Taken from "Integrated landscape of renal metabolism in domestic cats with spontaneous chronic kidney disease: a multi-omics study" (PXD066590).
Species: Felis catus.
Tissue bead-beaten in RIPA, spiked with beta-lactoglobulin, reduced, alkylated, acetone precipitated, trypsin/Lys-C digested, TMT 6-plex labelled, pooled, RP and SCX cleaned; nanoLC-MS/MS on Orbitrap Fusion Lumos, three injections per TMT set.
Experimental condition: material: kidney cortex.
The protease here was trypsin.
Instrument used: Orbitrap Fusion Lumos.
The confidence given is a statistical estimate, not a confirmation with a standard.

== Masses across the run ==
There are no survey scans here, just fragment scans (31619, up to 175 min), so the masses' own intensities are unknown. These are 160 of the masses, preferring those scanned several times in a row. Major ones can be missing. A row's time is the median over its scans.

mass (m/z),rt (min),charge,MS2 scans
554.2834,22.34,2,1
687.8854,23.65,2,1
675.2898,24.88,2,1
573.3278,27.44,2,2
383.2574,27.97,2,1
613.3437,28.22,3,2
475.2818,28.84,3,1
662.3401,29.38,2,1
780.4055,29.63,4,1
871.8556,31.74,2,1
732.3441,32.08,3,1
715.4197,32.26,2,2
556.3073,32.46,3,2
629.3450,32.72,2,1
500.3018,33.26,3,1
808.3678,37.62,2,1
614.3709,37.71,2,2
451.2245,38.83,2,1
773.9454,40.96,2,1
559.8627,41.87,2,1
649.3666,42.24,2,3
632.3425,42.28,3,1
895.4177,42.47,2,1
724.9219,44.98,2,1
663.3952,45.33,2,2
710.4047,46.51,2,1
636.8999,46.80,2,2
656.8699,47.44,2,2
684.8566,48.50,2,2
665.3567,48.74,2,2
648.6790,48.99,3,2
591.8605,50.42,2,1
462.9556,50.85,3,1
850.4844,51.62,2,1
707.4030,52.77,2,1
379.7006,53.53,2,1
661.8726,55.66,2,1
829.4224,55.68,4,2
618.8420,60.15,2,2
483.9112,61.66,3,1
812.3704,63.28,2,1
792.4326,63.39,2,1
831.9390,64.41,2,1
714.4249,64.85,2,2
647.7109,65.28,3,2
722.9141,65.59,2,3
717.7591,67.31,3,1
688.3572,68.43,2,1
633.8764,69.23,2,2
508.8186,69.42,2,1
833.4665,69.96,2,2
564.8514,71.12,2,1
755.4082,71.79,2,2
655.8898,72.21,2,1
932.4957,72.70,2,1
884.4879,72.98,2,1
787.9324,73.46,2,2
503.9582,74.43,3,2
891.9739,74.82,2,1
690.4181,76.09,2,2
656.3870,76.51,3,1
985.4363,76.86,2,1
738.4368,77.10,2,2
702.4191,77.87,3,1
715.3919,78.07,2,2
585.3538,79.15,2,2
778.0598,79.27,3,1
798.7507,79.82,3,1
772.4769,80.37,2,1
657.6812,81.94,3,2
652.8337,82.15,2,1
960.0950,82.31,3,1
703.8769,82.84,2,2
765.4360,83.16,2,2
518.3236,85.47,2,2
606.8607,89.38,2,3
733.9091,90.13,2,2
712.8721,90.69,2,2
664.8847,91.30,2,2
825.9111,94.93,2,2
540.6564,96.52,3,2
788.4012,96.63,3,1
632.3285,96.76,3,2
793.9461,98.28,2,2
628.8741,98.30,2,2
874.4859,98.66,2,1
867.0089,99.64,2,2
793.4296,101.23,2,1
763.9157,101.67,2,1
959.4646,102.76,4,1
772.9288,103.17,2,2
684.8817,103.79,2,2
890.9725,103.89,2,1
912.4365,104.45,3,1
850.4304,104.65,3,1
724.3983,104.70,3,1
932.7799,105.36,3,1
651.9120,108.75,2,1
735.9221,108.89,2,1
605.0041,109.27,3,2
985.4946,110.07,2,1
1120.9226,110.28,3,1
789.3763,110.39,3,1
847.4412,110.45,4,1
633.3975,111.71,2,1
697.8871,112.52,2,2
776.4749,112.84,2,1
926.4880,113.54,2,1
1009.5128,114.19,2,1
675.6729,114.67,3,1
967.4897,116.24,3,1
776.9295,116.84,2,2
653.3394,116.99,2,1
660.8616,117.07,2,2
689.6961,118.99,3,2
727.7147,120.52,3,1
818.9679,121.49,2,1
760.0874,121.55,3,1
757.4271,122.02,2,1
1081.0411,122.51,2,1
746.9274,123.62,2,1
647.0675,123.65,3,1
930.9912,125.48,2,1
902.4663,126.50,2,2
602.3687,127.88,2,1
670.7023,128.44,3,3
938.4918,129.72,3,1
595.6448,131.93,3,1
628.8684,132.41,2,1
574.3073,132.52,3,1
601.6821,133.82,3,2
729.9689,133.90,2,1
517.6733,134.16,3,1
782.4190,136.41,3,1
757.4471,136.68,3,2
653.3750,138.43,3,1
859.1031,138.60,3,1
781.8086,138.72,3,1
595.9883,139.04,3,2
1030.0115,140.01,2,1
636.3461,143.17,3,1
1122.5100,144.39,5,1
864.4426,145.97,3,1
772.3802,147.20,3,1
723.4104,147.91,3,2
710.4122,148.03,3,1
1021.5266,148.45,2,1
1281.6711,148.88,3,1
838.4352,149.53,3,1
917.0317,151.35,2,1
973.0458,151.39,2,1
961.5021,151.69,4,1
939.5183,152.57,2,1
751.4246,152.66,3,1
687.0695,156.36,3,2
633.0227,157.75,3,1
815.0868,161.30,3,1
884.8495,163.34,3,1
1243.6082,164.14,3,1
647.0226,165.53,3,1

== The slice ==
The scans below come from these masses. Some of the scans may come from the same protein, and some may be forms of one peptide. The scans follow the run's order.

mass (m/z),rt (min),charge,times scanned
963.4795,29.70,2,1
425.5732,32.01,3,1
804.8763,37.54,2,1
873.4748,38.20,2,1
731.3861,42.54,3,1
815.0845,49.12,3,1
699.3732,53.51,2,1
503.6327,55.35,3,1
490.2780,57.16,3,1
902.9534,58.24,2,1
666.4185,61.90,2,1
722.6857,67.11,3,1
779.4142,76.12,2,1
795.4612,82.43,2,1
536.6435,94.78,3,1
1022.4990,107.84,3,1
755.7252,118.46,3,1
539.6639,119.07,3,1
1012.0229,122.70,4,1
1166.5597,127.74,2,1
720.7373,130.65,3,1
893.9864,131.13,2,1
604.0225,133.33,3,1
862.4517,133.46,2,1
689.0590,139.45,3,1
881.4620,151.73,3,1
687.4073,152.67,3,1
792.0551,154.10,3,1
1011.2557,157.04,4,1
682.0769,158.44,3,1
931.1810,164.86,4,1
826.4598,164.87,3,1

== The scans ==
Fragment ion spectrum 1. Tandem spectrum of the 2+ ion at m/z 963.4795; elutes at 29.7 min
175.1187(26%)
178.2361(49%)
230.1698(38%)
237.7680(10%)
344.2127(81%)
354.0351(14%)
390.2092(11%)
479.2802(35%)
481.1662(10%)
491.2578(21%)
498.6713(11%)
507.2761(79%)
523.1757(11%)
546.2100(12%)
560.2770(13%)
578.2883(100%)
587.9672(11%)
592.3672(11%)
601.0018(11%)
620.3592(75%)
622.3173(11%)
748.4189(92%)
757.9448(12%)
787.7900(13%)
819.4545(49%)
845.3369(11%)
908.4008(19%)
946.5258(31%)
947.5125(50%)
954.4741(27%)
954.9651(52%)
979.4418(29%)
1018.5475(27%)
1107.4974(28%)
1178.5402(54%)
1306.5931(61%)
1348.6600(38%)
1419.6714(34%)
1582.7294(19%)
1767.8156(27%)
Assigned peaks:
175.1187 y1 +R
390.2092 y3 +SQ
491.2578 y4 +T
578.2883 y5 +S
908.4008 y8 +SQD
979.4418 y9 +A
1107.4974 y10 +Q
1178.5402 y11 +A
1306.5931 y12 +Q
1419.6714 y13 +L
1582.7294 y14 +Y
344.2127 b1 +(+229.16)-N
507.2761 b2 +Y
620.3592 b3 +L
748.4189 b4 +Q
819.4545 b5 +A
947.5125 b6 +Q
1018.5475 b7 +A
1348.6600 b10 +SQD
560.2770 y5-H2O
479.2802 a2
592.3672 a3
954.4741 p-H2O(2+)
954.9651 p-NH3(2+)
230.1698 tag ion
Ranking:
1. (+229.16)-NYLQAQASQDSTSQR | near certain
Protein: Acyl-coenzyme A oxidase (ACOX2, A0ABI7YSE2)

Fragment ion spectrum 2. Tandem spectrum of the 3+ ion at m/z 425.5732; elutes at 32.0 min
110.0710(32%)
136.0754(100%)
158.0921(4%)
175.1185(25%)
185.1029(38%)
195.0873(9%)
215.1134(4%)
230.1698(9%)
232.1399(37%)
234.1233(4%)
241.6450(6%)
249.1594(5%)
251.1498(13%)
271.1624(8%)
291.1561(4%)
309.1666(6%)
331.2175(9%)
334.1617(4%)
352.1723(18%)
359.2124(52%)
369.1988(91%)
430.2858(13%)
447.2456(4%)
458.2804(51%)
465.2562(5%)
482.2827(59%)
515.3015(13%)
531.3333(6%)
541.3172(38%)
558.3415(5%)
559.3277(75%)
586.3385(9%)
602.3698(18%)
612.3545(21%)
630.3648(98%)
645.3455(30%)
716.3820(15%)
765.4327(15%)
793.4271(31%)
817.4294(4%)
Assigned peaks:
175.1185 y1 +R
232.1399 y2 +G
369.1988 y3 +H
185.1029 y3(2+)
482.2827 y4 +L
241.6450 y4(2+)
645.3455 y5 +Y
716.3820 y6 +A
817.4294 y7 +T
359.2124 b1 +(+229.16)-E
458.2804 b2 +V
559.3277 b3 +T
630.3648 b4 +A
793.4271 b5 +Y
158.0921 y1-NH3
215.1134 y2-NH3
352.1723 y3-NH3
465.2562 y4-NH3
541.3172 b3-H2O
612.3545 b4-H2O
331.2175 a1
430.2858 a2
531.3333 a3
602.3698 a4
765.4327 a5
195.0873 int(HG)
251.1498 int(LH)
110.0710 imm. H
136.0754 imm. Y
230.1698 tag ion
Ranking:
1. (+229.16)-EVTAYLHGR | near certain
Protein: Alanine--glyoxylate aminotransferase (AGXT, P41689)

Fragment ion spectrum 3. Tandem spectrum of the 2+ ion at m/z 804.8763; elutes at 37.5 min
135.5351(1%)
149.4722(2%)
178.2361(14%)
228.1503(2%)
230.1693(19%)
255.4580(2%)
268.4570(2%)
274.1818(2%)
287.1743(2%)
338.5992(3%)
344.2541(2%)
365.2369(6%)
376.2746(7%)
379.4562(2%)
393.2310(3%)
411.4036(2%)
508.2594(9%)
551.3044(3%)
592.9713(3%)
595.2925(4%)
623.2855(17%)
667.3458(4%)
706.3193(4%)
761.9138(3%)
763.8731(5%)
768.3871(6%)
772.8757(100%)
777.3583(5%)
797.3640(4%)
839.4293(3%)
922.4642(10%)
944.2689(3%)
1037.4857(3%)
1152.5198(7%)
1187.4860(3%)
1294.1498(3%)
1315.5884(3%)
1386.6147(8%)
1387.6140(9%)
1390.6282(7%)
Assigned peaks:
376.2746 y1 +K(+229.16)
667.3458 y3 +C(+57.02)M
768.3871 y4 +T
839.4293 y5 +A
393.2310 b1 +(+229.16)-Y
508.2594 b2 +D
623.2855 b3 +D
922.4642 y6-CH4SO
1037.4857 y7-CH4SO
1152.5198 y8-CH4SO
706.3193 b4-CH4SO
777.3583 b5-CH4SO
365.2369 a1
595.2925 a3
772.8757 p-CH4SO(2+)
230.1693 tag ion
Ranking:
1. (+229.16)-YDDM(+15.99)ATC(+57.02)MK(+229.16) | near certain
Protein: 14-3-3 protein theta (YWHAB, A0ABI7VTP6)

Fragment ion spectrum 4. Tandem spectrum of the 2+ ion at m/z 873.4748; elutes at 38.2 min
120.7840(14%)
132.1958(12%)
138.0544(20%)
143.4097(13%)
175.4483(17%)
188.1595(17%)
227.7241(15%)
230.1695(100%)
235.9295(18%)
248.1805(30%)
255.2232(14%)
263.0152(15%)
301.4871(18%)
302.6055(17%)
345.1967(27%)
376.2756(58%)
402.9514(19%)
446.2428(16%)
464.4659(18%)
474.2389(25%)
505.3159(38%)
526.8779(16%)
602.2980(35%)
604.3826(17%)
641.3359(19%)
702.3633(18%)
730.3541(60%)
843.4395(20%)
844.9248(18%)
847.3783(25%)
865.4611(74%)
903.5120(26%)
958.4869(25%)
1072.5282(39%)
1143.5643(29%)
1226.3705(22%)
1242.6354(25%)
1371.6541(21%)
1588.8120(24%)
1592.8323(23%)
Assigned peaks:
376.2756 y1 +K(+229.16)
505.3159 y2 +E
604.3826 y3 +V
903.5120 y6 +NNA
345.1967 b1 +(+229.16)-D
474.2389 b2 +E
602.2980 b3 +Q
730.3541 b4 +Q
843.4395 b5 +I
446.2428 a2
702.3633 a4
230.1695 tag ion
Ranking:
1. (+229.16)-DEQQINNAVEK(+229.16) | near certain
Protein: Hydroxysteroid dehydrogenase-like protein 2 (HSDL2, A0ABI7WY11)

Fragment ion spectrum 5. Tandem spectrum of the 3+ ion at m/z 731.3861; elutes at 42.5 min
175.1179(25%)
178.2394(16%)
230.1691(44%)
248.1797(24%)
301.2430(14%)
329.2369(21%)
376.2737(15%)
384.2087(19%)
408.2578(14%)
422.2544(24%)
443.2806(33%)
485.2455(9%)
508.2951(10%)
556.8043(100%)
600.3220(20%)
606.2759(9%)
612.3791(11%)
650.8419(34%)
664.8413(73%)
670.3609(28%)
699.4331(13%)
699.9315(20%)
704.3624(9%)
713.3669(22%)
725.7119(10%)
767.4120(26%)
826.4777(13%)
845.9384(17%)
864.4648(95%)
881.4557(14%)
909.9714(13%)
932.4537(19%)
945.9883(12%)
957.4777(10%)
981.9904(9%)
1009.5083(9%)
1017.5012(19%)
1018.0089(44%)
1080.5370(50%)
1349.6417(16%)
Assigned peaks:
175.1179 y1 +R
670.3609 y7
767.4120 y8 +P
384.2087 y8(2+)
864.4648 y9 +P
1080.5370 y11 +SE
1349.6417 y14 +PGD
932.4537 y18(2+)
329.2369 b1 +(+229.16)-V
443.2806 b2 +N
422.2544 b5(2+) +PFR
556.8043 b8(2+) +PGD
600.3220 b9(2+) +S
664.8413 b10(2+) +E
713.3669 b11(2+) +P
845.9384 b14(2+) +PPA
881.4557 b15(2+) +A
909.9714 b16(2+) +G
1009.5083 b18(2+) +AQ
485.2455 y5-NH3
826.4777 b5-NH3
704.3624 b11-H2O(2+)
301.2430 a1
725.7119 p-NH3(3+)
230.1691 tag ion
Ranking:
1. (+229.16)-VNPFRPGDSEPPPAAGAQR | near certain
Protein: Zyxin (ZYX, A0ABI7YCF8)

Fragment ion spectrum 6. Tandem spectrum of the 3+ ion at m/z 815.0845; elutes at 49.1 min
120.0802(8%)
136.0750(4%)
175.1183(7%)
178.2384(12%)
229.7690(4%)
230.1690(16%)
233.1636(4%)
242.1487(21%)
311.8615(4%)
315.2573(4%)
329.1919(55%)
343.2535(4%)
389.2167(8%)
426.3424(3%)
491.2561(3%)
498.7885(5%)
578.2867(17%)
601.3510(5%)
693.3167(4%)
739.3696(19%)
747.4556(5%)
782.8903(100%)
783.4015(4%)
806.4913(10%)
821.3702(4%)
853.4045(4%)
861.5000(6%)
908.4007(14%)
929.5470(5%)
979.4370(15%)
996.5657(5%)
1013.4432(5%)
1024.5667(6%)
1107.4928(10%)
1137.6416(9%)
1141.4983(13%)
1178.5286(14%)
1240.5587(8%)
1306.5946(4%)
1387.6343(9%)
Relative to scan 1, the neutral mass is about 517.29 Da heavier. The peaks in common include that scan's y1, y4, y5, y8, y9, y10, y11 and y12. Moved by the same mass: scan 1's b1 to 861.5000 (b5 here), b2 to 1024.5667 (b6 here), b3 to 1137.6416 (b7 here).
Assigned peaks:
175.1183 y1 +R
491.2561 y4 +TSQ
578.2867 y5 +S
693.3167 y6 +D
821.3702 y7 +Q
908.4007 y8 +S
979.4370 y9 +A
1107.4928 y10 +Q
1178.5286 y11 +A
1306.5946 y12 +Q
747.4556 b4
861.5000 b5 +N
1024.5667 b6 +Y
1137.6416 b7 +L
233.1636 a2
996.5657 a6
601.3510 int(EK(+229.16)N)
120.0802 imm. F
136.0750 imm. Y
230.1690 tag ion
Ranking:
1. FLEK(+229.16)NYLQAQASQDSTSQR | near certain
Protein: Acyl-coenzyme A oxidase (ACOX2, A0ABI7YSE2)

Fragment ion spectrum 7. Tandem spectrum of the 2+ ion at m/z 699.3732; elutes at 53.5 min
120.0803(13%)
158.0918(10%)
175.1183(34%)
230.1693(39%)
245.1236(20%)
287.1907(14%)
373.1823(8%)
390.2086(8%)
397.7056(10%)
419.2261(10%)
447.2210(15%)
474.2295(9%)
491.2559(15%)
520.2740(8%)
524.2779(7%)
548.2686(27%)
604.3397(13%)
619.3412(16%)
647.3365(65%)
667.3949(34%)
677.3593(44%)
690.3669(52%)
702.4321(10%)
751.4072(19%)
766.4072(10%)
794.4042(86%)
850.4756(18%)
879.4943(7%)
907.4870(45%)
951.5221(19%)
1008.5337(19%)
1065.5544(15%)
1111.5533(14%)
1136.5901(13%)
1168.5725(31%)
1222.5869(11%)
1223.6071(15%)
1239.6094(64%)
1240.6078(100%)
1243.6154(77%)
Assigned peaks:
175.1183 y1 +R
390.2086 y4 +GAS
491.2559 y5 +T
604.3397 y6 +I
751.4072 y7 +F
850.4756 y8 +V
951.5221 y9 +T
1111.5533 y10 +C(+57.02)
287.1907 b1 +(+229.16)-G
447.2210 b2 +C(+57.02)
548.2686 b3 +T
647.3365 b4 +V
794.4042 b5 +F
907.4870 b6 +I
1008.5337 b7 +T
1065.5544 b8 +G
1136.5901 b9 +A
158.0918 y1-NH3
245.1236 y2-NH3
373.1823 y4-NH3
474.2295 y5-NH3
419.2261 a2
520.2740 a3
619.3412 a4
766.4072 a5
879.4943 a6
690.3669 p-H2O(2+)
120.0803 imm. F
230.1693 tag ion
Ranking:
1. (+229.16)-GC(+57.02)TVFITGASR | near certain
Protein: Hydroxysteroid dehydrogenase-like protein 2 (HSDL2, A0ABI7WY11)

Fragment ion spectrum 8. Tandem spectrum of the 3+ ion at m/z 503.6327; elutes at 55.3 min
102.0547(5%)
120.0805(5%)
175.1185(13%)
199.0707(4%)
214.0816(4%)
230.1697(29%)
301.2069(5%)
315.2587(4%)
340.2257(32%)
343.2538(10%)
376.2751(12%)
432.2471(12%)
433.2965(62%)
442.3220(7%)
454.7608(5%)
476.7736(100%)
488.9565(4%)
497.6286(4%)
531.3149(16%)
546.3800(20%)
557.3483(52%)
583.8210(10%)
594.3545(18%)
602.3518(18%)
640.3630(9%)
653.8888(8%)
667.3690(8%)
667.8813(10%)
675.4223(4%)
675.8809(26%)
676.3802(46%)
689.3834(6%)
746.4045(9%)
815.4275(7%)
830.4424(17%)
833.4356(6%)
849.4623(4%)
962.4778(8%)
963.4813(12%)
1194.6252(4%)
Assigned peaks:
175.1185 y1 +R
340.2257 y3(2+) +K(+229.16)F
476.7736 y6(2+) +TGD
583.8210 y8(2+) +VD
343.2538 b1 +(+229.16)-L
442.3220 b2 +V
557.3483 b3 +D
830.4424 b6 +TGD
594.3545 b7(2+) +K(+229.16)
315.2587 a1
497.6286 p-H2O(3+)
120.0805 imm. F
230.1697 tag ion
Ranking:
1. (+229.16)-LVDTGDK(+229.16)FR | near certain
Protein: Spectrin beta chain (SPTBN1, A0ABI7VRP5)

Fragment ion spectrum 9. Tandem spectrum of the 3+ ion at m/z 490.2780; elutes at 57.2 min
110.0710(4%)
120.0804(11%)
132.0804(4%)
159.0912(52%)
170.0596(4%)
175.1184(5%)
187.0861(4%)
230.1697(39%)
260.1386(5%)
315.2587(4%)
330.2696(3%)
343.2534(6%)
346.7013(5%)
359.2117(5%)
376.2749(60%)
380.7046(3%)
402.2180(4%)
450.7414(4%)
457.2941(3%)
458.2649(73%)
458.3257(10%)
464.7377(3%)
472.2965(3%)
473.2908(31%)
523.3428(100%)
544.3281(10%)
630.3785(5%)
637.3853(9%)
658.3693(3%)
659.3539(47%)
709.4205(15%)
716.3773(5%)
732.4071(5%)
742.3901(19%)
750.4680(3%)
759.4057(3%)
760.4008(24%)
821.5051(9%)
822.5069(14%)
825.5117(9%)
Assigned peaks:
376.2749 y1 +K(+229.16)
523.3428 y2 +F
709.4205 y3 +W
473.2908 b2 +K(+229.16)D
544.3281 b3 +A
659.3539 b4 +D
760.4008 b5 +T
380.7046 b5(2+)
346.7013 y3-NH3(2+)
742.3901 b5-H2O
464.7377 b6-H2O(2+)
330.2696 a1
732.4071 a5
120.0804 imm. F
159.0912 imm. W
230.1697 tag ion
Ranking:
1. K(+229.16)DADTWFK(+229.16) | very likely
2. (+229.16)-KDADTWFK(+229.16) | long shot
The peaks do not settle the modification site.
Protein: Protein S100 (S100A8, A0ABI7WQM1)

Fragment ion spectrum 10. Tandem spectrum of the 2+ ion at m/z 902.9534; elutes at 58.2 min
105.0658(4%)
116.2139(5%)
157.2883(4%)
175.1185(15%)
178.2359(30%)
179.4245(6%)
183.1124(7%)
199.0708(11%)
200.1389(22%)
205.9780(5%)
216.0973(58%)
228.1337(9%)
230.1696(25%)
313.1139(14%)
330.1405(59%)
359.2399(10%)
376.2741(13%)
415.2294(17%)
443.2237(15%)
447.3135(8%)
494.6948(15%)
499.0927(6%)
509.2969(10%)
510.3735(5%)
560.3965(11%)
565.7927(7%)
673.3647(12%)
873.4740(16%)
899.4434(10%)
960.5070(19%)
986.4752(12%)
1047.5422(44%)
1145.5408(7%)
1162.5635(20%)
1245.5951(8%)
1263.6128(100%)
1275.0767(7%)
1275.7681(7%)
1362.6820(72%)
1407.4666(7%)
Assigned peaks:
175.1185 y1 +R
359.2399 y3 +AI
673.3647 y6 +NAE
873.4740 y8 +SL
960.5070 y9 +S
1047.5422 y10 +S
1162.5635 y11 +D
1263.6128 y12 +T
1362.6820 y13 +V
216.0973 b2 +SQ
330.1405 b3 +N
443.2237 b4 +I
1145.5408 y11-NH3
1245.5951 y12-H2O
199.0708 b2-NH3
313.1139 b3-NH3
415.2294 a4
200.1389 int(NI-CO)
228.1337 int(NI)
Ranking:
1. SQNIVTDSSSLNAEAIR | near certain
Protein: Spectrin beta chain (SPTBN1, A0ABI7VRP5)

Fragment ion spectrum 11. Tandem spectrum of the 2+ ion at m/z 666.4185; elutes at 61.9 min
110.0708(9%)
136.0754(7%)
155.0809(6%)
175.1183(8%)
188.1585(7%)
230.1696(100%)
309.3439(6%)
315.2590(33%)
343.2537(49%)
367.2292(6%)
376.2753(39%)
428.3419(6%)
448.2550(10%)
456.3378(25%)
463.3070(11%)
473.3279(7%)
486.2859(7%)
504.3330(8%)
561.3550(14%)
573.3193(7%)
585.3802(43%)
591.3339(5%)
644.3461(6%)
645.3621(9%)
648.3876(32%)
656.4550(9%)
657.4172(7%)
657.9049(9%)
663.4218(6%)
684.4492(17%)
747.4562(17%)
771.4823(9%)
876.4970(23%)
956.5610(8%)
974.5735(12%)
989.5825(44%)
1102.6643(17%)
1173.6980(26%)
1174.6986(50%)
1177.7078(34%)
Assigned peaks:
376.2753 y1 +K(+229.16)
504.3330 y2 +Q
561.3550 y3 +G
648.3876 y4 +S
747.4562 y5 +V
876.4970 y6 +E
989.5825 y7 +I
343.2537 b1 +(+229.16)-I
456.3378 b2 +I
585.3802 b3 +E
684.4492 b4 +V
771.4823 b5 +S
956.5610 b7 +GQ
486.2859 y7-H2O(2+)
315.2590 a1
428.3419 a2
656.4550 a4
657.4172 p-H2O(2+)
657.9049 p-NH3(2+)
230.1696 tag ion
Ranking:
1. (+229.16)-IIEVSGQK(+229.16) | near certain
Protein: Ras-related protein Rab-14 (A0ABI7X389)

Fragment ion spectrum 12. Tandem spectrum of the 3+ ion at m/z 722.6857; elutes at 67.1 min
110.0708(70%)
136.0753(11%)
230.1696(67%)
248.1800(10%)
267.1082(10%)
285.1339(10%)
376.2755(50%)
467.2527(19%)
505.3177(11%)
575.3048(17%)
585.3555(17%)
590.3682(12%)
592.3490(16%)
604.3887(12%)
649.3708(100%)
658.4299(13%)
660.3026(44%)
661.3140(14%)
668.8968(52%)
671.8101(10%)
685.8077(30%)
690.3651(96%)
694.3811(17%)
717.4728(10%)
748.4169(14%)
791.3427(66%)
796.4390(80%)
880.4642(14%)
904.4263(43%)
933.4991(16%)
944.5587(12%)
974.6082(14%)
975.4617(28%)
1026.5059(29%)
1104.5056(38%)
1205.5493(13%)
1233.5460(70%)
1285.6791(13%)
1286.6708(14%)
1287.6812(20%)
Assigned peaks:
376.2755 y1 +K(+229.16)
505.3177 y2 +E
592.3490 y3 +S
649.3708 y4 +G
796.4390 y5 +F
933.4991 y6 +H
467.2527 y6(2+)
660.3026 b4
791.3427 b5 +M
904.4263 b6 +I
975.4617 b7 +A
1104.5056 b8 +E
1233.5460 b9 +E
685.8077 b10(2+) +H
1205.5493 a9
267.1082 int(EH)
285.1339 int(HF)
110.0708 imm. H
230.1696 tag ion
Ranking:
1. (+229.16)-EGEDMIAEEHFGSEK(+229.16) | near certain
Protein: Spectrin beta chain (SPTBN1, A0ABI7VRP5)

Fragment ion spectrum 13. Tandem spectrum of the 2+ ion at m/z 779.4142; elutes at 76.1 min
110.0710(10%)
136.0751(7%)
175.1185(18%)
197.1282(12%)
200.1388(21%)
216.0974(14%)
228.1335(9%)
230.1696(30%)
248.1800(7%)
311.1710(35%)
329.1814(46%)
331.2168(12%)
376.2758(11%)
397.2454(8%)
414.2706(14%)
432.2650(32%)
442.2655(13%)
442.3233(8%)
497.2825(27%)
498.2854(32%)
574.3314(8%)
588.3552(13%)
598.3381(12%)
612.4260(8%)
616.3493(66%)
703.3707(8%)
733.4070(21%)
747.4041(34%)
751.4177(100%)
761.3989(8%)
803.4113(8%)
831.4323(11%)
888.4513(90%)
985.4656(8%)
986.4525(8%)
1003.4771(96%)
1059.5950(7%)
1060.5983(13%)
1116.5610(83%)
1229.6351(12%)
Assigned peaks:
175.1185 y1 +R
574.3314 y5
703.3707 y6 +E
831.4323 y8 +GA
888.4513 y9 +G
1003.4771 y10 +D
1116.5610 y11 +L
1229.6351 y12 +I
329.1814 b3 +LTN
442.2655 b4 +I
985.4656 y10-H2O
986.4525 y10-NH3
197.1282 b2-H2O
311.1710 b3-H2O
414.2706 a4
200.1388 int(NI-CO)
216.0974 int(TN)
228.1335 int(NI)
Ranking:
1. LTNILDGGAENTALR | near certain
Protein: Acyl-coenzyme A oxidase (ACOX2, A0ABI7YSE2)

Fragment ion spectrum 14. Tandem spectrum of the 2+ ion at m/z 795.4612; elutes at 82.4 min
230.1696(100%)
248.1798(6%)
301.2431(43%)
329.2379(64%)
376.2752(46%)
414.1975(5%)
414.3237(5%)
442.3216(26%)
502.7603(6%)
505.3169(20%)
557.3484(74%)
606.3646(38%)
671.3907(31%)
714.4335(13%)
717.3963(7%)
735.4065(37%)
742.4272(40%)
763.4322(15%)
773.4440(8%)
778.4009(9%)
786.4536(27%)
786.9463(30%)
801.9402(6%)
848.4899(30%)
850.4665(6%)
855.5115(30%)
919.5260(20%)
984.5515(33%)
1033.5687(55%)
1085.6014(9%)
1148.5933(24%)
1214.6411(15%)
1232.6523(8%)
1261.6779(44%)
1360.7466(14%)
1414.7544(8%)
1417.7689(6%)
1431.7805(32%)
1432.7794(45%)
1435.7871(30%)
Assigned peaks:
376.2752 y1 +K(+229.16)
505.3169 y2 +E
606.3646 y3 +T
735.4065 y4 +E
848.4899 y5 +I
919.5260 y6 +A
1033.5687 y7 +N
1148.5933 y8 +D
1261.6779 y9 +L
329.2379 b1 +(+229.16)-V
442.3216 b2 +L
557.3484 b3 +D
671.3907 b4 +N
742.4272 b5 +A
855.5115 b6 +I
984.5515 b7 +E
1085.6014 b8 +T
1214.6411 b9 +E
717.3963 y4-H2O
301.2431 a1
414.3237 a2
714.4335 a5
786.4536 p-H2O(2+)
786.9463 p-NH3(2+)
414.1975 int(LDNA)
230.1696 tag ion
Ranking:
1. (+229.16)-VLDNAIETEK(+229.16) | near certain
Protein: Spectrin beta chain (SPTBN1, A0ABI7VRP5)

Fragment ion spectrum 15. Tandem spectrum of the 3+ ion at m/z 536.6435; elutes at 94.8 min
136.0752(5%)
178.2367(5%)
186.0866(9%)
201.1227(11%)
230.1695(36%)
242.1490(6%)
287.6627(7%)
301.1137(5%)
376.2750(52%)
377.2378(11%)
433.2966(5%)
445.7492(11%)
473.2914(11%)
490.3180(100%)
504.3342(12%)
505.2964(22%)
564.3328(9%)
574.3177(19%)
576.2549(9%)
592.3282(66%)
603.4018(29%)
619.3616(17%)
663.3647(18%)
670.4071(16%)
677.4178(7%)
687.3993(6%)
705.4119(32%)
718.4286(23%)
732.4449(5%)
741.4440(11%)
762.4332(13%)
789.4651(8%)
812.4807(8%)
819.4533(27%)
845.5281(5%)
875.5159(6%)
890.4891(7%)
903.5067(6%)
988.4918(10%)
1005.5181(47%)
Assigned peaks:
376.2750 y1 +K(+229.16)
490.3180 y2 +N
603.4018 y3 +I
718.4286 y4 +D
789.4651 y5 +A
903.5067 y6 +N
377.2378 b1 +(+229.16)-F
505.2964 b2 +Q
592.3282 b3 +S
705.4119 b4 +L
819.4533 b5 +N
890.4891 b6 +A
1005.5181 b7 +D
473.2914 y2-NH3
574.3177 b3-H2O
687.3993 b4-H2O
988.4918 b7-NH3
564.3328 a3
677.4178 a4
186.0866 int(NA)
201.1227 int(SL)
301.1137 int(NAD)
230.1695 tag ion
Ranking:
1. (+229.16)-FQSLNADINK(+229.16) | near certain
Protein: Serpin domain-containing protein (SERPINB1, A0ABI7ZJH1)

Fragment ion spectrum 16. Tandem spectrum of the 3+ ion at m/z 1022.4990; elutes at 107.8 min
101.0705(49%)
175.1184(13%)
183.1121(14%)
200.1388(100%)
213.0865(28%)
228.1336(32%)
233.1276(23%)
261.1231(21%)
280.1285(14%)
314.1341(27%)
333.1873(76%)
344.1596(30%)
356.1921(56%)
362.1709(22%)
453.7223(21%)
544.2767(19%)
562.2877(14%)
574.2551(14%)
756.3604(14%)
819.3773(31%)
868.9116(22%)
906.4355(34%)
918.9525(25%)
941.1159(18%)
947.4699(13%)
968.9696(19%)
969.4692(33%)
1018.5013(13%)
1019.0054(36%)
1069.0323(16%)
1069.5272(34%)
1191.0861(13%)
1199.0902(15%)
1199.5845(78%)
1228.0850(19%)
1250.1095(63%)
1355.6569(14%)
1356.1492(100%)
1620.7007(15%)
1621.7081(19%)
Assigned peaks: no ion series assigned
Ranking: unassigned

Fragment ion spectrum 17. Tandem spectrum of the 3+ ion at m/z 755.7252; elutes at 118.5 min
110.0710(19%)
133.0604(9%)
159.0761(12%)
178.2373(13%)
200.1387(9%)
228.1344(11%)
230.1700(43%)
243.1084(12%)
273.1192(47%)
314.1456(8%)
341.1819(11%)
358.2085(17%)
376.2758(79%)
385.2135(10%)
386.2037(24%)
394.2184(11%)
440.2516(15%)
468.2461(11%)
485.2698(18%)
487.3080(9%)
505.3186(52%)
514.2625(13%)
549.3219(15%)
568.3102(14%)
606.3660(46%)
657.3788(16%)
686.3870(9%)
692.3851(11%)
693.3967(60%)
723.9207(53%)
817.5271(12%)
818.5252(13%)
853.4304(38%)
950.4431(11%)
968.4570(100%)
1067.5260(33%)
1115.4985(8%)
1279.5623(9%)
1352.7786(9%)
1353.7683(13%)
Assigned peaks:
376.2758 y1 +K(+229.16)
505.3186 y2 +E
606.3660 y3 +T
693.3967 y4 +S
853.4304 y5 +C(+57.02)
968.4570 y6 +D
1067.5260 y7 +V
159.0761 b2 +TG
273.1192 b3 +N
386.2037 b4 +L
485.2698 b5 +V
487.3080 y2-H2O
950.4431 y6-H2O
468.2461 b5-NH3
358.2085 a4
200.1387 int(NL-CO)
228.1344 int(NL)
243.1084 int(QN)
314.1456 int(AQN)
230.1700 tag ion
Ranking:
1. TGNLVSLSAQNLVDC(+57.02)STEK(+229.16) | near certain
Protein: Cathepsin S (CTSS, A0ABI7ZW52)

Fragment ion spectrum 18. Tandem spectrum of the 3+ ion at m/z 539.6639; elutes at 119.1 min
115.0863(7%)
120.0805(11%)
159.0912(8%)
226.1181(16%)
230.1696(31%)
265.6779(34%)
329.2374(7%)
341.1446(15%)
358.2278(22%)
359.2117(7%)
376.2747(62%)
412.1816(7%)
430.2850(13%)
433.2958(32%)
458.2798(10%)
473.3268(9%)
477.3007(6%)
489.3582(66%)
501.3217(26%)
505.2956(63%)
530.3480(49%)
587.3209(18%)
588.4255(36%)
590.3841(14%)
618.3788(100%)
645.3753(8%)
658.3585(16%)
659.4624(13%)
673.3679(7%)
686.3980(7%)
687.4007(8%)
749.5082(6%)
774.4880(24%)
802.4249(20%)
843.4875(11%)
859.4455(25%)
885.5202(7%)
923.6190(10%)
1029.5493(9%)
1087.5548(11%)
Assigned peaks:
376.2747 y1 +K(+229.16)
489.3582 y2 +L
588.4255 y3 +V
659.4624 y4 +A
774.4880 y5 +N(+0.98)
358.2278 b1 +(+229.16)-Q
505.2956 b2 +F
618.3788 b3 +L
843.4875 b5 +PQ
1029.5493 b7 +N(+0.98)A
885.5202 y6-NH3
477.3007 a2
590.3841 a3
226.1181 int(PQ)
341.1446 int(PQN(+0.98))
412.1816 int(PQN(+0.98)A)
120.0805 imm. F
230.1696 tag ion
Ranking:
1. (+229.16)-QFLPQN(+0.98)AVLK(+229.16) | near certain
Protein: Lipase A, lysosomal acid type (LIPA, A0ABI7WC50)

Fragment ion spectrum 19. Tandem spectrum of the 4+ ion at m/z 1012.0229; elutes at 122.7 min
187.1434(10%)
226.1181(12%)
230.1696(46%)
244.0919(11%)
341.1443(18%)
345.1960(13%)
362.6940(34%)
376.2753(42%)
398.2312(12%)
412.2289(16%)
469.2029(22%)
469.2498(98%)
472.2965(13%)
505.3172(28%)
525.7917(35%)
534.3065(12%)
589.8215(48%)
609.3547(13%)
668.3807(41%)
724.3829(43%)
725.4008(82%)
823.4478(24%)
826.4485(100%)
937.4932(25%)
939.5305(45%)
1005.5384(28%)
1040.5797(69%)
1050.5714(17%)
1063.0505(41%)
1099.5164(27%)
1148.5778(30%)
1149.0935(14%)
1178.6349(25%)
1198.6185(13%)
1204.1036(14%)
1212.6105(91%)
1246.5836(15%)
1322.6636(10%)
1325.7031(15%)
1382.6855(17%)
Assigned peaks:
376.2753 y1 +K(+229.16)
505.3172 y2 +E
668.3807 y3 +Y
725.4008 y4 +G
826.4485 y5 +T
939.5305 y6 +I
1040.5797 y7 +T
472.2965 b2 +(+229.16)-LE
609.3547 b3 +H
724.3829 b4 +D
362.6940 b4(2+)
823.4478 b5 +V
412.2289 b5(2+)
937.4932 b6 +N
469.2498 b6(2+)
1050.5714 b7 +I
525.7917 b7(2+)
1178.6349 b8 +Q
589.8215 b8(2+)
1325.7031 b9 +F
1005.5384 b13(2+)
1063.0505 b14(2+) +D
1148.5778 b16(2+) +GN
1212.6105 b17(2+) +Q
1382.6855 b20(2+) +PQD
1204.1036 b17-NH3(2+)
226.1181 int(QP)
244.0919 int(QD)
341.1443 int(PQD)
469.2029 int(QPQD)
230.1696 tag ion
Ranking:
1. (+229.16)-LEHDVNIQFPDK(+229.16)DDGNQPQDQITITGYEK(+229.16) | near certain
Protein: Vigilin (HDLBP, A0ABI7XHM9)

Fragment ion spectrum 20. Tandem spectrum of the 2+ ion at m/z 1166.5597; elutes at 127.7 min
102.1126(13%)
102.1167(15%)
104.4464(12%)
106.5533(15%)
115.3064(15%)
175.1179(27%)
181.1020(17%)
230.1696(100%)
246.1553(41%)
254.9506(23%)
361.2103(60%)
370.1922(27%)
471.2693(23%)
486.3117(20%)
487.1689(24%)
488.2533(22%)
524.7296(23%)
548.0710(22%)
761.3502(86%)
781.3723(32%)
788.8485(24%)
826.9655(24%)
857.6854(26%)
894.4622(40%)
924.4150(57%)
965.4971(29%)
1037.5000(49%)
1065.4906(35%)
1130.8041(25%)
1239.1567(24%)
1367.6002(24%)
Assigned peaks:
175.1179 y1 +R
246.1553 y2 +A
1065.4906 y9
361.2103 b1 +(+229.16)-M
781.3723 b5
894.4622 b6 +L
965.4971 b7 +A
524.7296 y9-NH3(2+)
230.1696 tag ion
Ranking:
1. (+229.16)-MYGAELASVDFQQASEEAR as its M+1 isotope | very likely
Protein: Serpin domain-containing protein (SERPINB1, A0ABI7ZJH1)

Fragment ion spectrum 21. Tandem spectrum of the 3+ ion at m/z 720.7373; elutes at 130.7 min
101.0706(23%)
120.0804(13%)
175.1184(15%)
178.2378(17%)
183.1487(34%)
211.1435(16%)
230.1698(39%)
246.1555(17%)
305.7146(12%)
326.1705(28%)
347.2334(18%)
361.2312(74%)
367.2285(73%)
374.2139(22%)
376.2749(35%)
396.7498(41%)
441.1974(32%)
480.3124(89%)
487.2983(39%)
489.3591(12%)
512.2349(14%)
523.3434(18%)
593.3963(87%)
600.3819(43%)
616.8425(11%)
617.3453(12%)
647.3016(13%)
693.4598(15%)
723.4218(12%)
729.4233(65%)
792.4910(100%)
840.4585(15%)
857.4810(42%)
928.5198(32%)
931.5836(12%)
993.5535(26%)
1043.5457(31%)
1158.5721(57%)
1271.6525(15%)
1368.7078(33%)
Assigned peaks:
175.1184 y1 +R
246.1555 y2 +A
374.2139 y3 +Q
487.2983 y4 +L
600.3819 y5 +I
729.4233 y6 +E
857.4810 y7 +Q
928.5198 y8 +A
1043.5457 y9 +D
1158.5721 y10 +D
1271.6525 y11 +L
1368.7078 y12 +P
367.2285 b1 +(+229.16)-H
480.3124 b2 +L
593.3963 b3 +L
361.2312 b4(2+) +Q
792.4910 b5 +A
396.7498 b5(2+)
616.8425 b9(2+)
993.5535 b16(2+)
840.4585 y7-NH3
183.1487 int(PL-CO)
211.1435 int(PL)
326.1705 int(PLD)
441.1974 int(PLDD)
512.2349 int(PLDDA)
101.0706 imm. Q
230.1698 tag ion
617.3453 b9(2+) 13C
Ranking:
1. (+229.16)-HLLQAPLDDAQEILQAR | near certain
Protein: Protein transport protein SEC23 (SEC23B, A0ABI7VWI9)

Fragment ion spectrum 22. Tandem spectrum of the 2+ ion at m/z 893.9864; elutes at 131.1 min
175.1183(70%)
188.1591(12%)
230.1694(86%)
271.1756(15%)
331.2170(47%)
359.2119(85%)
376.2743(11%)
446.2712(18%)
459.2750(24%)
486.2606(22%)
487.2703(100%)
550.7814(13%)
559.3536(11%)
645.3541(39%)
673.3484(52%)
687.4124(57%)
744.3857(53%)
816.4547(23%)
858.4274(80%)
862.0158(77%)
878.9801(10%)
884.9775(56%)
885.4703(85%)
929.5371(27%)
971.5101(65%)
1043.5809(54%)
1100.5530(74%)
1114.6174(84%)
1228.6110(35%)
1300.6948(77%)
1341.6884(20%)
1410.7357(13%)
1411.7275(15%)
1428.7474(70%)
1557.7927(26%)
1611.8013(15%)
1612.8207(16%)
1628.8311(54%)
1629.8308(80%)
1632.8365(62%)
Assigned peaks:
175.1183 y1 +R
446.2712 y4 +SAI
559.3536 y5 +L
687.4124 y6 +Q
816.4547 y7 +E
929.5371 y8 +L
1043.5809 y9 +N
1114.6174 y10 +A
1300.6948 y11 +W
359.2119 b1 +(+229.16)-E
487.2703 b2 +Q
673.3484 b3 +W
744.3857 b4 +A
858.4274 b5 +N
971.5101 b6 +L
1100.5530 b7 +E
1228.6110 b8 +Q
1341.6884 b9 +L
271.1756 y2-NH3
331.2170 a1
459.2750 a2
645.3541 a3
884.9775 p-H2O(2+)
885.4703 p-NH3(2+)
230.1694 tag ion
Ranking:
1. (+229.16)-EQWANLEQLSAIR | near certain
Protein: Spectrin beta chain (SPTBN1, A0ABI7VRP5)

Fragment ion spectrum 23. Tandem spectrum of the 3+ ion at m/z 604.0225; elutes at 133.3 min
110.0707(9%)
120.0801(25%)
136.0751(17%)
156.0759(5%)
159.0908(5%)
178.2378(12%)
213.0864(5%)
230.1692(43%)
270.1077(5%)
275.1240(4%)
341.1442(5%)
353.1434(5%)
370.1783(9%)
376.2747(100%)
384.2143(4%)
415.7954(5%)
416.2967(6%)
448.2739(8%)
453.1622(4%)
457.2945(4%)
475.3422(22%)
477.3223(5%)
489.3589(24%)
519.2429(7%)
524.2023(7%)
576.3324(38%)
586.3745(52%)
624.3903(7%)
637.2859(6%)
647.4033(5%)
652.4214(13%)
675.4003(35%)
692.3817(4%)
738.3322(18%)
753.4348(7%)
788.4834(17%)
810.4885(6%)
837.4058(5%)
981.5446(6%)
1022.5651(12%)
Assigned peaks:
376.2747 y1 +K(+229.16)
489.3589 y2 +L
652.4214 y3 +Y
810.4885 y5 +GT
1022.5651 y7 +PD
448.2739 b2 +(+229.16)-FA
576.3324 b3 +Q
675.4003 b4 +V
788.4834 b5 +L
647.4033 a4
213.0864 int(PD)
270.1077 int(PDG)
120.0801 imm. F
136.0751 imm. Y
230.1692 tag ion
Ranking:
1. (+229.16)-FAQVLPDGTYLK(+229.16) | near certain
Protein: Acyl-coenzyme A oxidase (ACOX2, A0ABI7YSE2)

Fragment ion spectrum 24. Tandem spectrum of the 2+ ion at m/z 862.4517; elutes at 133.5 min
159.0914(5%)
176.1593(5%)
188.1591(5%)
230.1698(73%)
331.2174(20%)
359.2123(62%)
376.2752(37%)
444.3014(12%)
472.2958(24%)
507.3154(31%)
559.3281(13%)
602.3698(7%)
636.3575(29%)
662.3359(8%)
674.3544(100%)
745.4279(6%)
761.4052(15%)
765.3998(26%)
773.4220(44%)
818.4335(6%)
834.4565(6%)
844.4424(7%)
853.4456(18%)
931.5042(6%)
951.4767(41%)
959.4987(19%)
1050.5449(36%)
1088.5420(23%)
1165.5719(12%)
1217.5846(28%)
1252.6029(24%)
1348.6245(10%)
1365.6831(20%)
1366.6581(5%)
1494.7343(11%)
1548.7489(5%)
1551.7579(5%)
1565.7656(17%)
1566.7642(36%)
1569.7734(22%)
Assigned peaks:
376.2752 y1 +K(+229.16)
507.3154 y2 +M
636.3575 y3 +E
765.3998 y4 +E
951.4767 y5 +W
1050.5449 y6 +V
1165.5719 y7 +D
1252.6029 y8 +S
1365.6831 y9 +I
359.2123 b1 +(+229.16)-E
472.2958 b2 +I
559.3281 b3 +S
674.3544 b4 +D
773.4220 b5 +V
959.4987 b6 +W
1088.5420 b7 +E
1217.5846 b8 +E
1348.6245 b9 +M
331.2174 a1
444.3014 a2
745.4279 a5
931.5042 a6
853.4456 p-H2O(2+)
159.0914 imm. W
230.1698 tag ion
Ranking:
1. (+229.16)-EISDVWEEMK(+229.16) | near certain
Protein: Spectrin beta chain (SPTBN1, A0ABI7VRP5)

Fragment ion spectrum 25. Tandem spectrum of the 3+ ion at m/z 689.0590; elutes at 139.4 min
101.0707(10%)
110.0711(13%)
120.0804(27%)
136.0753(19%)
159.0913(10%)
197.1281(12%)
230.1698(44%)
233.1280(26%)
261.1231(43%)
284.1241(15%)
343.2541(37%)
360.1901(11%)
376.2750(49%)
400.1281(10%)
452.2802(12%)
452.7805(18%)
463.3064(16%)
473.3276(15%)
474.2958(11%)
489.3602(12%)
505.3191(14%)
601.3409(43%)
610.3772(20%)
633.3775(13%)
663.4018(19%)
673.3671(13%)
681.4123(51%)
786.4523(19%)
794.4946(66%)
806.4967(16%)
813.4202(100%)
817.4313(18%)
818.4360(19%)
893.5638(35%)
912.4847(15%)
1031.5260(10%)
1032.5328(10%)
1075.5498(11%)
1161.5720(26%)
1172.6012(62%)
Assigned peaks:
601.3409 y6
813.4202 y8 +PD
912.4847 y9 +V
1075.5498 y10 +Y
1172.6012 y11 +P
343.2541 b1 +(+229.16)-L
681.4123 b5
794.4946 b6 +L
893.5638 b7 +V
663.4018 b5-H2O
197.1281 int(VP)
233.1280 int(PY-CO)
261.1231 int(PY)
284.1241 int(PDA)
360.1901 int(VPY)
101.0707 imm. Q
136.0753 imm. Y
230.1698 tag ion
Ranking:
1. (+229.16)-LPPGSLVPYVPDAVGQAR | very likely
Protein: FAD synthase (FLAD1, A0ABI7YX31)

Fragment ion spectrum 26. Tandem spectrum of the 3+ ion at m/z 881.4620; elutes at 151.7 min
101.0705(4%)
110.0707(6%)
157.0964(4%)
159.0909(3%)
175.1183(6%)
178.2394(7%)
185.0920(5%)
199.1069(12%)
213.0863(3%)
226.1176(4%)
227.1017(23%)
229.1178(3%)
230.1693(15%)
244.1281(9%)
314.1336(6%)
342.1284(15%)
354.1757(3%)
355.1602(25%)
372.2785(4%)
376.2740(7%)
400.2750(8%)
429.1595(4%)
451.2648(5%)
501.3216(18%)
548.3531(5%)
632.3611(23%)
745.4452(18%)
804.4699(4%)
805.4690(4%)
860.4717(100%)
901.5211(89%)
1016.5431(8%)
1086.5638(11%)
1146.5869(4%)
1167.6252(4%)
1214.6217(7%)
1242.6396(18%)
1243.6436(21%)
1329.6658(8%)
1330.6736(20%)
Assigned peaks:
175.1183 y1 +R
548.3531 y4 +FLI
804.4699 y7 +GAQ
901.5211 y8 +P
451.2648 y8(2+)
1016.5431 y9 +D
1242.6396 y11 +PE
1329.6658 y12 +S
400.2750 b2 +(+229.16)-GL
501.3216 b3 +T
632.3611 b4 +M
745.4452 b5 +L
860.4717 b6 +D
1086.5638 b8 +PE
1214.6217 b9 +Q
372.2785 a2
157.0964 int(SP-CO)
185.0920 int(SP)
199.1069 int(PE-CO)
213.0863 int(DP)
226.1176 int(PGA)
227.1017 int(PE)
229.1178 int(LD)
314.1336 int(SPE)
342.1284 int(DPE)
354.1757 int(PGAQ)
355.1602 int(PEQ)
429.1595 int(SPED)
101.0705 imm. Q
230.1693 tag ion
1243.6436 y11 13C
Ranking:
1. (+229.16)-GLTMLDPEQVSPEDPGAQFLIR | near certain
Protein: SUMO-activating enzyme subunit 1 (SAE1, A0ABI8AEC6)

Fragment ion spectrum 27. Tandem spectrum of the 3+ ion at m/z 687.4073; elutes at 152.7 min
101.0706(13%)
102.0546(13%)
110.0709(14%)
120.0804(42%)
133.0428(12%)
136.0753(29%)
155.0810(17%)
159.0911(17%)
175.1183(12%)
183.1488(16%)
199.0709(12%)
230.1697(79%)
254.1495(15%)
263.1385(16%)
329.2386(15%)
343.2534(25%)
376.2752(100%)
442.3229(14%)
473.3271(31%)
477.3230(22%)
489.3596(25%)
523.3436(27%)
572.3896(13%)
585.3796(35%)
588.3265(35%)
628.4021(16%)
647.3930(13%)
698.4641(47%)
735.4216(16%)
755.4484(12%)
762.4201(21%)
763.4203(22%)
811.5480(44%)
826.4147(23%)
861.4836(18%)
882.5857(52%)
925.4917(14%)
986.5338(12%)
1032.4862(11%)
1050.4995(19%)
Assigned peaks:
376.2752 y1 +K(+229.16)
477.3230 y2 +T
826.4147 y5 +DSM(+15.99)
925.4917 y6 +V
343.2534 b1 +(+229.16)-I
585.3796 b3 +LE
698.4641 b4 +L
811.5480 b5 +L
882.5857 b6 +A
647.3930 y4-CH4SO
762.4201 y5-CH4SO
861.4836 y6-CH4SO
254.1495 int(PGV)
102.0546 imm. E
230.1697 tag ion
Ranking:
1. (+229.16)-ILELLAPGVVDSM(+15.99)TK(+229.16) | near certain
Protein: Serpin domain-containing protein (SERPINB1, A0ABI7ZJH1)

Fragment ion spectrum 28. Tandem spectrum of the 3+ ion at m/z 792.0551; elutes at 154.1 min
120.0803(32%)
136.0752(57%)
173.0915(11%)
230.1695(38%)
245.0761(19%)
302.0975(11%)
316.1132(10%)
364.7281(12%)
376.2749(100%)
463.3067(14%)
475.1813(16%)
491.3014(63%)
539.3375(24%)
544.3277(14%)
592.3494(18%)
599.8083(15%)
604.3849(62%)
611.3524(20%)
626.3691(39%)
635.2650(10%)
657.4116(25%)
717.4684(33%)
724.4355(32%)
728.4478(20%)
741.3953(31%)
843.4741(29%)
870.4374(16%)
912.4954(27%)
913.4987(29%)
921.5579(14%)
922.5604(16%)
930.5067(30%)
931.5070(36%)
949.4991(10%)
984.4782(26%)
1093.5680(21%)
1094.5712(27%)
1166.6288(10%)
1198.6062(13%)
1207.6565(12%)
Assigned peaks:
376.2749 y1 +K(+229.16)
539.3375 y2 +Y
626.3691 y3 +S
741.3953 y4 +D
870.4374 y5 +E
984.4782 y6 +N
1198.6062 y8 +TL
599.8083 y8(2+)
173.0915 b2 +TA
635.2650 b6
316.1132 int(DEA)
120.0803 imm. F
136.0752 imm. Y
230.1695 tag ion
Ranking:
1. TAFDEAIAELDTLNEDSYK(+229.16) | near certain
Protein: 14-3-3 protein theta (YWHAB, A0ABI7VTP6)

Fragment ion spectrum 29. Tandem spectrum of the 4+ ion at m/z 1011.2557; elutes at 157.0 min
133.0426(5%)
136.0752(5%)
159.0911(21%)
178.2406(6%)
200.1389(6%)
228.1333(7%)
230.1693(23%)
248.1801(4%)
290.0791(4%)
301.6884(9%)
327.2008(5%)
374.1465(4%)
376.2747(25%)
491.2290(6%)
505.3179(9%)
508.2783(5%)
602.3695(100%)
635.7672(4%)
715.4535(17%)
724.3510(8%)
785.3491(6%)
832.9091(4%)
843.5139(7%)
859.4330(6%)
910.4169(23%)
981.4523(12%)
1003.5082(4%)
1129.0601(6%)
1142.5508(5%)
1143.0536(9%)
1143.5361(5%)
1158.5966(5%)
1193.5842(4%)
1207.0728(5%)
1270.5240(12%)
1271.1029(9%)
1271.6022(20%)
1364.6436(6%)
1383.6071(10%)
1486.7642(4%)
Assigned peaks:
376.2747 y1 +K(+229.16)
505.3179 y2 +E
602.3695 y3 +P
301.6884 y3(2+)
715.4535 y4 +I
843.5139 y5 +Q
508.2783 b2 +(+229.16)-MF
724.3510 b4 +SE
910.4169 b6 +AD
981.4523 b7 +A
1270.5240 b9 +C(+57.02)E
1383.6071 b10 +L
1142.5508 b15(2+)
1207.0728 b16(2+) +E
1271.1029 b17(2+) +Q
200.1389 int(LN-CO)
228.1333 int(LN)
290.0791 int(C(+57.02)E)
374.1465 int(NMQ)
133.0426 imm. C(cam)
159.0911 imm. W
230.1693 tag ion
1143.0536 b15(2+) 13C
1271.6022 b17(2+) 13C
Ranking:
1. (+229.16)-MFSEADAC(+57.02)ELWIDEK(+229.16)EQWLNNMQIPEK(+229.16) | near certain
Protein: Spectrin beta chain (SPTBN1, A0ABI7VRP5)

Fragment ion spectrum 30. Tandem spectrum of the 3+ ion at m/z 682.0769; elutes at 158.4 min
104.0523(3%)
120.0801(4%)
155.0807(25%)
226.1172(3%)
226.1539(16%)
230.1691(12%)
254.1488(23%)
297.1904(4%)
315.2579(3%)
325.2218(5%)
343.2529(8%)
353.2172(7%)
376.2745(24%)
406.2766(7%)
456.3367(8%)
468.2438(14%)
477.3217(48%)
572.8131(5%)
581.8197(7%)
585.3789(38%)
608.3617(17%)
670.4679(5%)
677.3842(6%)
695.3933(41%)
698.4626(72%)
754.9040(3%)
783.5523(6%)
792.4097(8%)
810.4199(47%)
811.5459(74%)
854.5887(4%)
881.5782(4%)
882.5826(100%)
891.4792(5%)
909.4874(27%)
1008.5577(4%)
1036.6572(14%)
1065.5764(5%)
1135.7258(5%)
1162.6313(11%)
Against scan 27, the neutral mass is about 15.99 Da lighter. Recurring here: scan 27's b1, b3, b4, b5, b6, y1 and y2. Moved by the same mass: scan 27's y5 to 810.4199, y6 to 909.4874.
Assigned peaks:
376.2745 y1 +K(+229.16)
477.3217 y2 +T
608.3617 y3 +M
695.3933 y4 +S
810.4199 y5 +D
909.4874 y6 +V
1008.5577 y7 +V
1065.5764 y8 +G
1162.6313 y9 +P
581.8197 y9(2+)
343.2529 b1 +(+229.16)-I
456.3367 b2 +L
585.3789 b3 +E
698.4626 b4 +L
811.5459 b5 +L
882.5826 b6 +A
1036.6572 b8 +PG
1135.7258 b9 +V
677.3842 y4-H2O
792.4097 y5-H2O
891.4792 y6-H2O
572.8131 y9-H2O(2+)
315.2579 a1
670.4679 a4
783.5523 a5
854.5887 a6
155.0807 int(PG)
226.1172 int(APG)
254.1488 int(PGV)
353.2172 int(PGVV)
468.2438 int(PGVVD)
104.0523 imm. M
230.1691 tag ion
Ranking:
1. (+229.16)-ILELLAPGVVDSMTK(+229.16) | near certain
Protein: Serpin domain-containing protein (SERPINB1, A0ABI7ZJH1)

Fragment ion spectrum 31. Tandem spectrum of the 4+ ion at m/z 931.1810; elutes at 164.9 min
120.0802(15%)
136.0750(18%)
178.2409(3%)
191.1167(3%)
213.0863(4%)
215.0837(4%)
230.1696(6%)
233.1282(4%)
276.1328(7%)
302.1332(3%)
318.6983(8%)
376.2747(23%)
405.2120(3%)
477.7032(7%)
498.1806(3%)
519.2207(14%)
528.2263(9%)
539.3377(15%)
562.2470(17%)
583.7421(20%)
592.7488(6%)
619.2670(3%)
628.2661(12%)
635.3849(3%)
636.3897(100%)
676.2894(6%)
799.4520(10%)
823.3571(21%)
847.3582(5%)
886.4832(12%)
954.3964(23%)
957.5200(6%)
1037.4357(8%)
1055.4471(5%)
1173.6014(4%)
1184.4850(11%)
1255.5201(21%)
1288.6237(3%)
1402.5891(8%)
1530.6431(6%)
Assigned peaks:
376.2747 y1 +K(+229.16)
539.3377 y2 +Y
636.3897 y3 +P
318.6983 y3(2+)
799.4520 y4 +Y
886.4832 y5 +S
957.5200 y6 +A
1173.6014 y8 +SE
1288.6237 y9 +D
562.2470 b3 +(+229.16)-GC(+57.02)N(+0.98)
619.2670 b4 +G
676.2894 b5 +G
823.3571 b6 +F
954.3964 b7 +M
1055.4471 b8 +T
1184.4850 b9 +E
1255.5201 b10 +A
1402.5891 b11 +F
1530.6431 b12 +Q
1037.4357 b8-H2O
276.1328 int(FQ)
302.1332 int(TEA)
405.2120 int(QYI)
120.0802 imm. F
136.0750 imm. Y
230.1696 tag ion
Ranking:
1. (+229.16)-GC(+57.02)N(+0.98)GGFMTEAFQYIIDNNGIDSEASYPYK(+229.16) as its M+1 isotope | very likely
Protein: Cathepsin S (CTSS, A0ABI7ZW52)

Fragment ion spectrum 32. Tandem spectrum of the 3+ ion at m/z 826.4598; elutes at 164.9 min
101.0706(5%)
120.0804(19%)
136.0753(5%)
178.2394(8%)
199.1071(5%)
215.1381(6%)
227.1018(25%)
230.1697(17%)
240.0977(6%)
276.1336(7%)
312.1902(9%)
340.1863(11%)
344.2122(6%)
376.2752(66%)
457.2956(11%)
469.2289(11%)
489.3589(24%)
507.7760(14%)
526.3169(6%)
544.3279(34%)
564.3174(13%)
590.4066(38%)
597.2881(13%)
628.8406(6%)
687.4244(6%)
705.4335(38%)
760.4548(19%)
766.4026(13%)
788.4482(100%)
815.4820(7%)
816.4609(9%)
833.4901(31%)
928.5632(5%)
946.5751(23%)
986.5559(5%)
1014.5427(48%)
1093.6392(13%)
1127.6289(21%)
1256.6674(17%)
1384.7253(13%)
Assigned peaks:
376.2752 y1 +K(+229.16)
489.3589 y2 +I
590.4066 y3 +T
705.4335 y4 +D
833.4901 y5 +Q
946.5751 y6 +L
1093.6392 y7 +F
344.2122 b1 +(+229.16)-N
457.2956 b2 +I
544.3279 b3 +S
788.4482 b5 +PF
1014.5427 b7 +PE
1127.6289 b8 +L
1256.6674 b9 +E
1384.7253 b10 +Q
687.4244 y4-H2O
815.4820 y5-H2O
816.4609 y5-NH3
928.5632 y6-H2O
526.3169 b3-H2O
760.4548 a5
199.1071 int(PE-CO)
215.1381 int(TI)
227.1018 int(PE)
276.1336 int(QF)
340.1863 int(PEL)
469.2289 int(PELE)
597.2881 int(PELEQ)
101.0706 imm. Q
120.0804 imm. F
230.1697 tag ion
Ranking:
1. (+229.16)-NISPFPELEQFLQDTIK(+229.16) | near certain
Protein: FAD synthase (FLAD1, A0ABI7YX31)

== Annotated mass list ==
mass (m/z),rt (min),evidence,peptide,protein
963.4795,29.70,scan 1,(+229.16)-NYLQAQASQDSTSQR,ACOX2
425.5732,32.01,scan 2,(+229.16)-EVTAYLHGR,AGXT
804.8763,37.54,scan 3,(+229.16)-YDDM(+15.99)ATC(+57.02)MK(+229.16),YWHAB
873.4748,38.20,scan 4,(+229.16)-DEQQINNAVEK(+229.16),HSDL2
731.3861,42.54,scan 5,(+229.16)-VNPFRPGDSEPPPAAGAQR,ZYX
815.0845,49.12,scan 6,FLEK(+229.16)NYLQAQASQDSTSQR,ACOX2
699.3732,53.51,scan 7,(+229.16)-GC(+57.02)TVFITGASR,HSDL2
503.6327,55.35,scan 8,(+229.16)-LVDTGDK(+229.16)FR,SPTBN1
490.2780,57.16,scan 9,K(+229.16)DADTWFK(+229.16) (site uncertain),S100A8
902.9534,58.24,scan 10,SQNIVTDSSSLNAEAIR,SPTBN1
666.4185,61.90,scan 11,(+229.16)-IIEVSGQK(+229.16),Ras-related protein Rab-14 (A0ABI7X389)
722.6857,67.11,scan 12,(+229.16)-EGEDMIAEEHFGSEK(+229.16),SPTBN1
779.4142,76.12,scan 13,LTNILDGGAENTALR,ACOX2
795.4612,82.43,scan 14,(+229.16)-VLDNAIETEK(+229.16),SPTBN1
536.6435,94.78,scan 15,(+229.16)-FQSLNADINK(+229.16),SERPINB1
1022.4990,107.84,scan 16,not assigned,-
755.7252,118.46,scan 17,TGNLVSLSAQNLVDC(+57.02)STEK(+229.16),CTSS
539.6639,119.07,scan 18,(+229.16)-QFLPQN(+0.98)AVLK(+229.16),LIPA
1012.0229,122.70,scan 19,(+229.16)-LEHDVNIQFPDK(+229.16)DDGNQPQDQITITGYEK(+229.16),HDLBP
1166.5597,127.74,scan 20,(+229.16)-MYGAELASVDFQQASEEAR as its M+1 isotope,SERPINB1
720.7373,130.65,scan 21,(+229.16)-HLLQAPLDDAQEILQAR,SEC23B
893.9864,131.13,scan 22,(+229.16)-EQWANLEQLSAIR,SPTBN1
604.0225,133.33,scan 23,(+229.16)-FAQVLPDGTYLK(+229.16),ACOX2
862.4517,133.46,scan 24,(+229.16)-EISDVWEEMK(+229.16),SPTBN1
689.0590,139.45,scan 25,(+229.16)-LPPGSLVPYVPDAVGQAR,FLAD1
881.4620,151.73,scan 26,(+229.16)-GLTMLDPEQVSPEDPGAQFLIR,SAE1
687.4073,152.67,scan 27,(+229.16)-ILELLAPGVVDSM(+15.99)TK(+229.16),SERPINB1
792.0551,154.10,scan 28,TAFDEAIAELDTLNEDSYK(+229.16),YWHAB
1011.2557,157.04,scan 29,(+229.16)-MFSEADAC(+57.02)ELWIDEK(+229.16)EQWLNNMQIPEK(+229.16),SPTBN1
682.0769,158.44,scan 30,(+229.16)-ILELLAPGVVDSMTK(+229.16),SERPINB1
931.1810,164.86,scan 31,(+229.16)-GC(+57.02)N(+0.98)GGFMTEAFQYIIDNNGIDSEASYPYK(+229.16) as its M+1 isotope,CTSS
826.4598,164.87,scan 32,(+229.16)-NISPFPELEQFLQDTIK(+229.16),FLAD1

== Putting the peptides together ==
- Scans 1, 6, 13 and 23: 4 peptides of Acyl-coenzyme A oxidase (ACOX2, A0ABI7YSE2). These scans cover residues 36-50, 271-282 and 450-468 of its 681 residues.
- Scans 3 and 28: 2 peptides of 14-3-3 protein theta (YWHAB, A0ABI7VTP6). These scans cover residues 52-60 and 227-245 of its 278 residues.
- Scans 4 and 7: 2 peptides of Hydroxysteroid dehydrogenase-like protein 2 (HSDL2, A0ABI7WY11). These scans cover residues 10-20 and 77-87 of its 418 residues.
- Scans 8, 10, 12, 14, 22, 24 and 29: 7 peptides of Spectrin beta chain (SPTBN1, A0ABI7VRP5). These scans cover residues 280-289, 687-701, 711-723, 841-867, 1026-1035, 1535-1551 and 1894-1902 of its 2351 residues.
- Scans 15, 20, 27 and 30: 3 peptides of Serpin domain-containing protein (SERPINB1, A0ABI7ZJH1). These scans cover residues 146-155, 187-205 and 220-234 of its 469 residues.
- Scans 17 and 31: 2 peptides of Cathepsin S (CTSS, A0ABI7ZW52). These scans cover residues 106-124 and 129-157 of its 281 residues.
- Scans 25 and 32: 2 peptides of FAD synthase (FLAD1, A0ABI7YX31). These scans cover residues 261-278 and 353-369 of its 502 residues.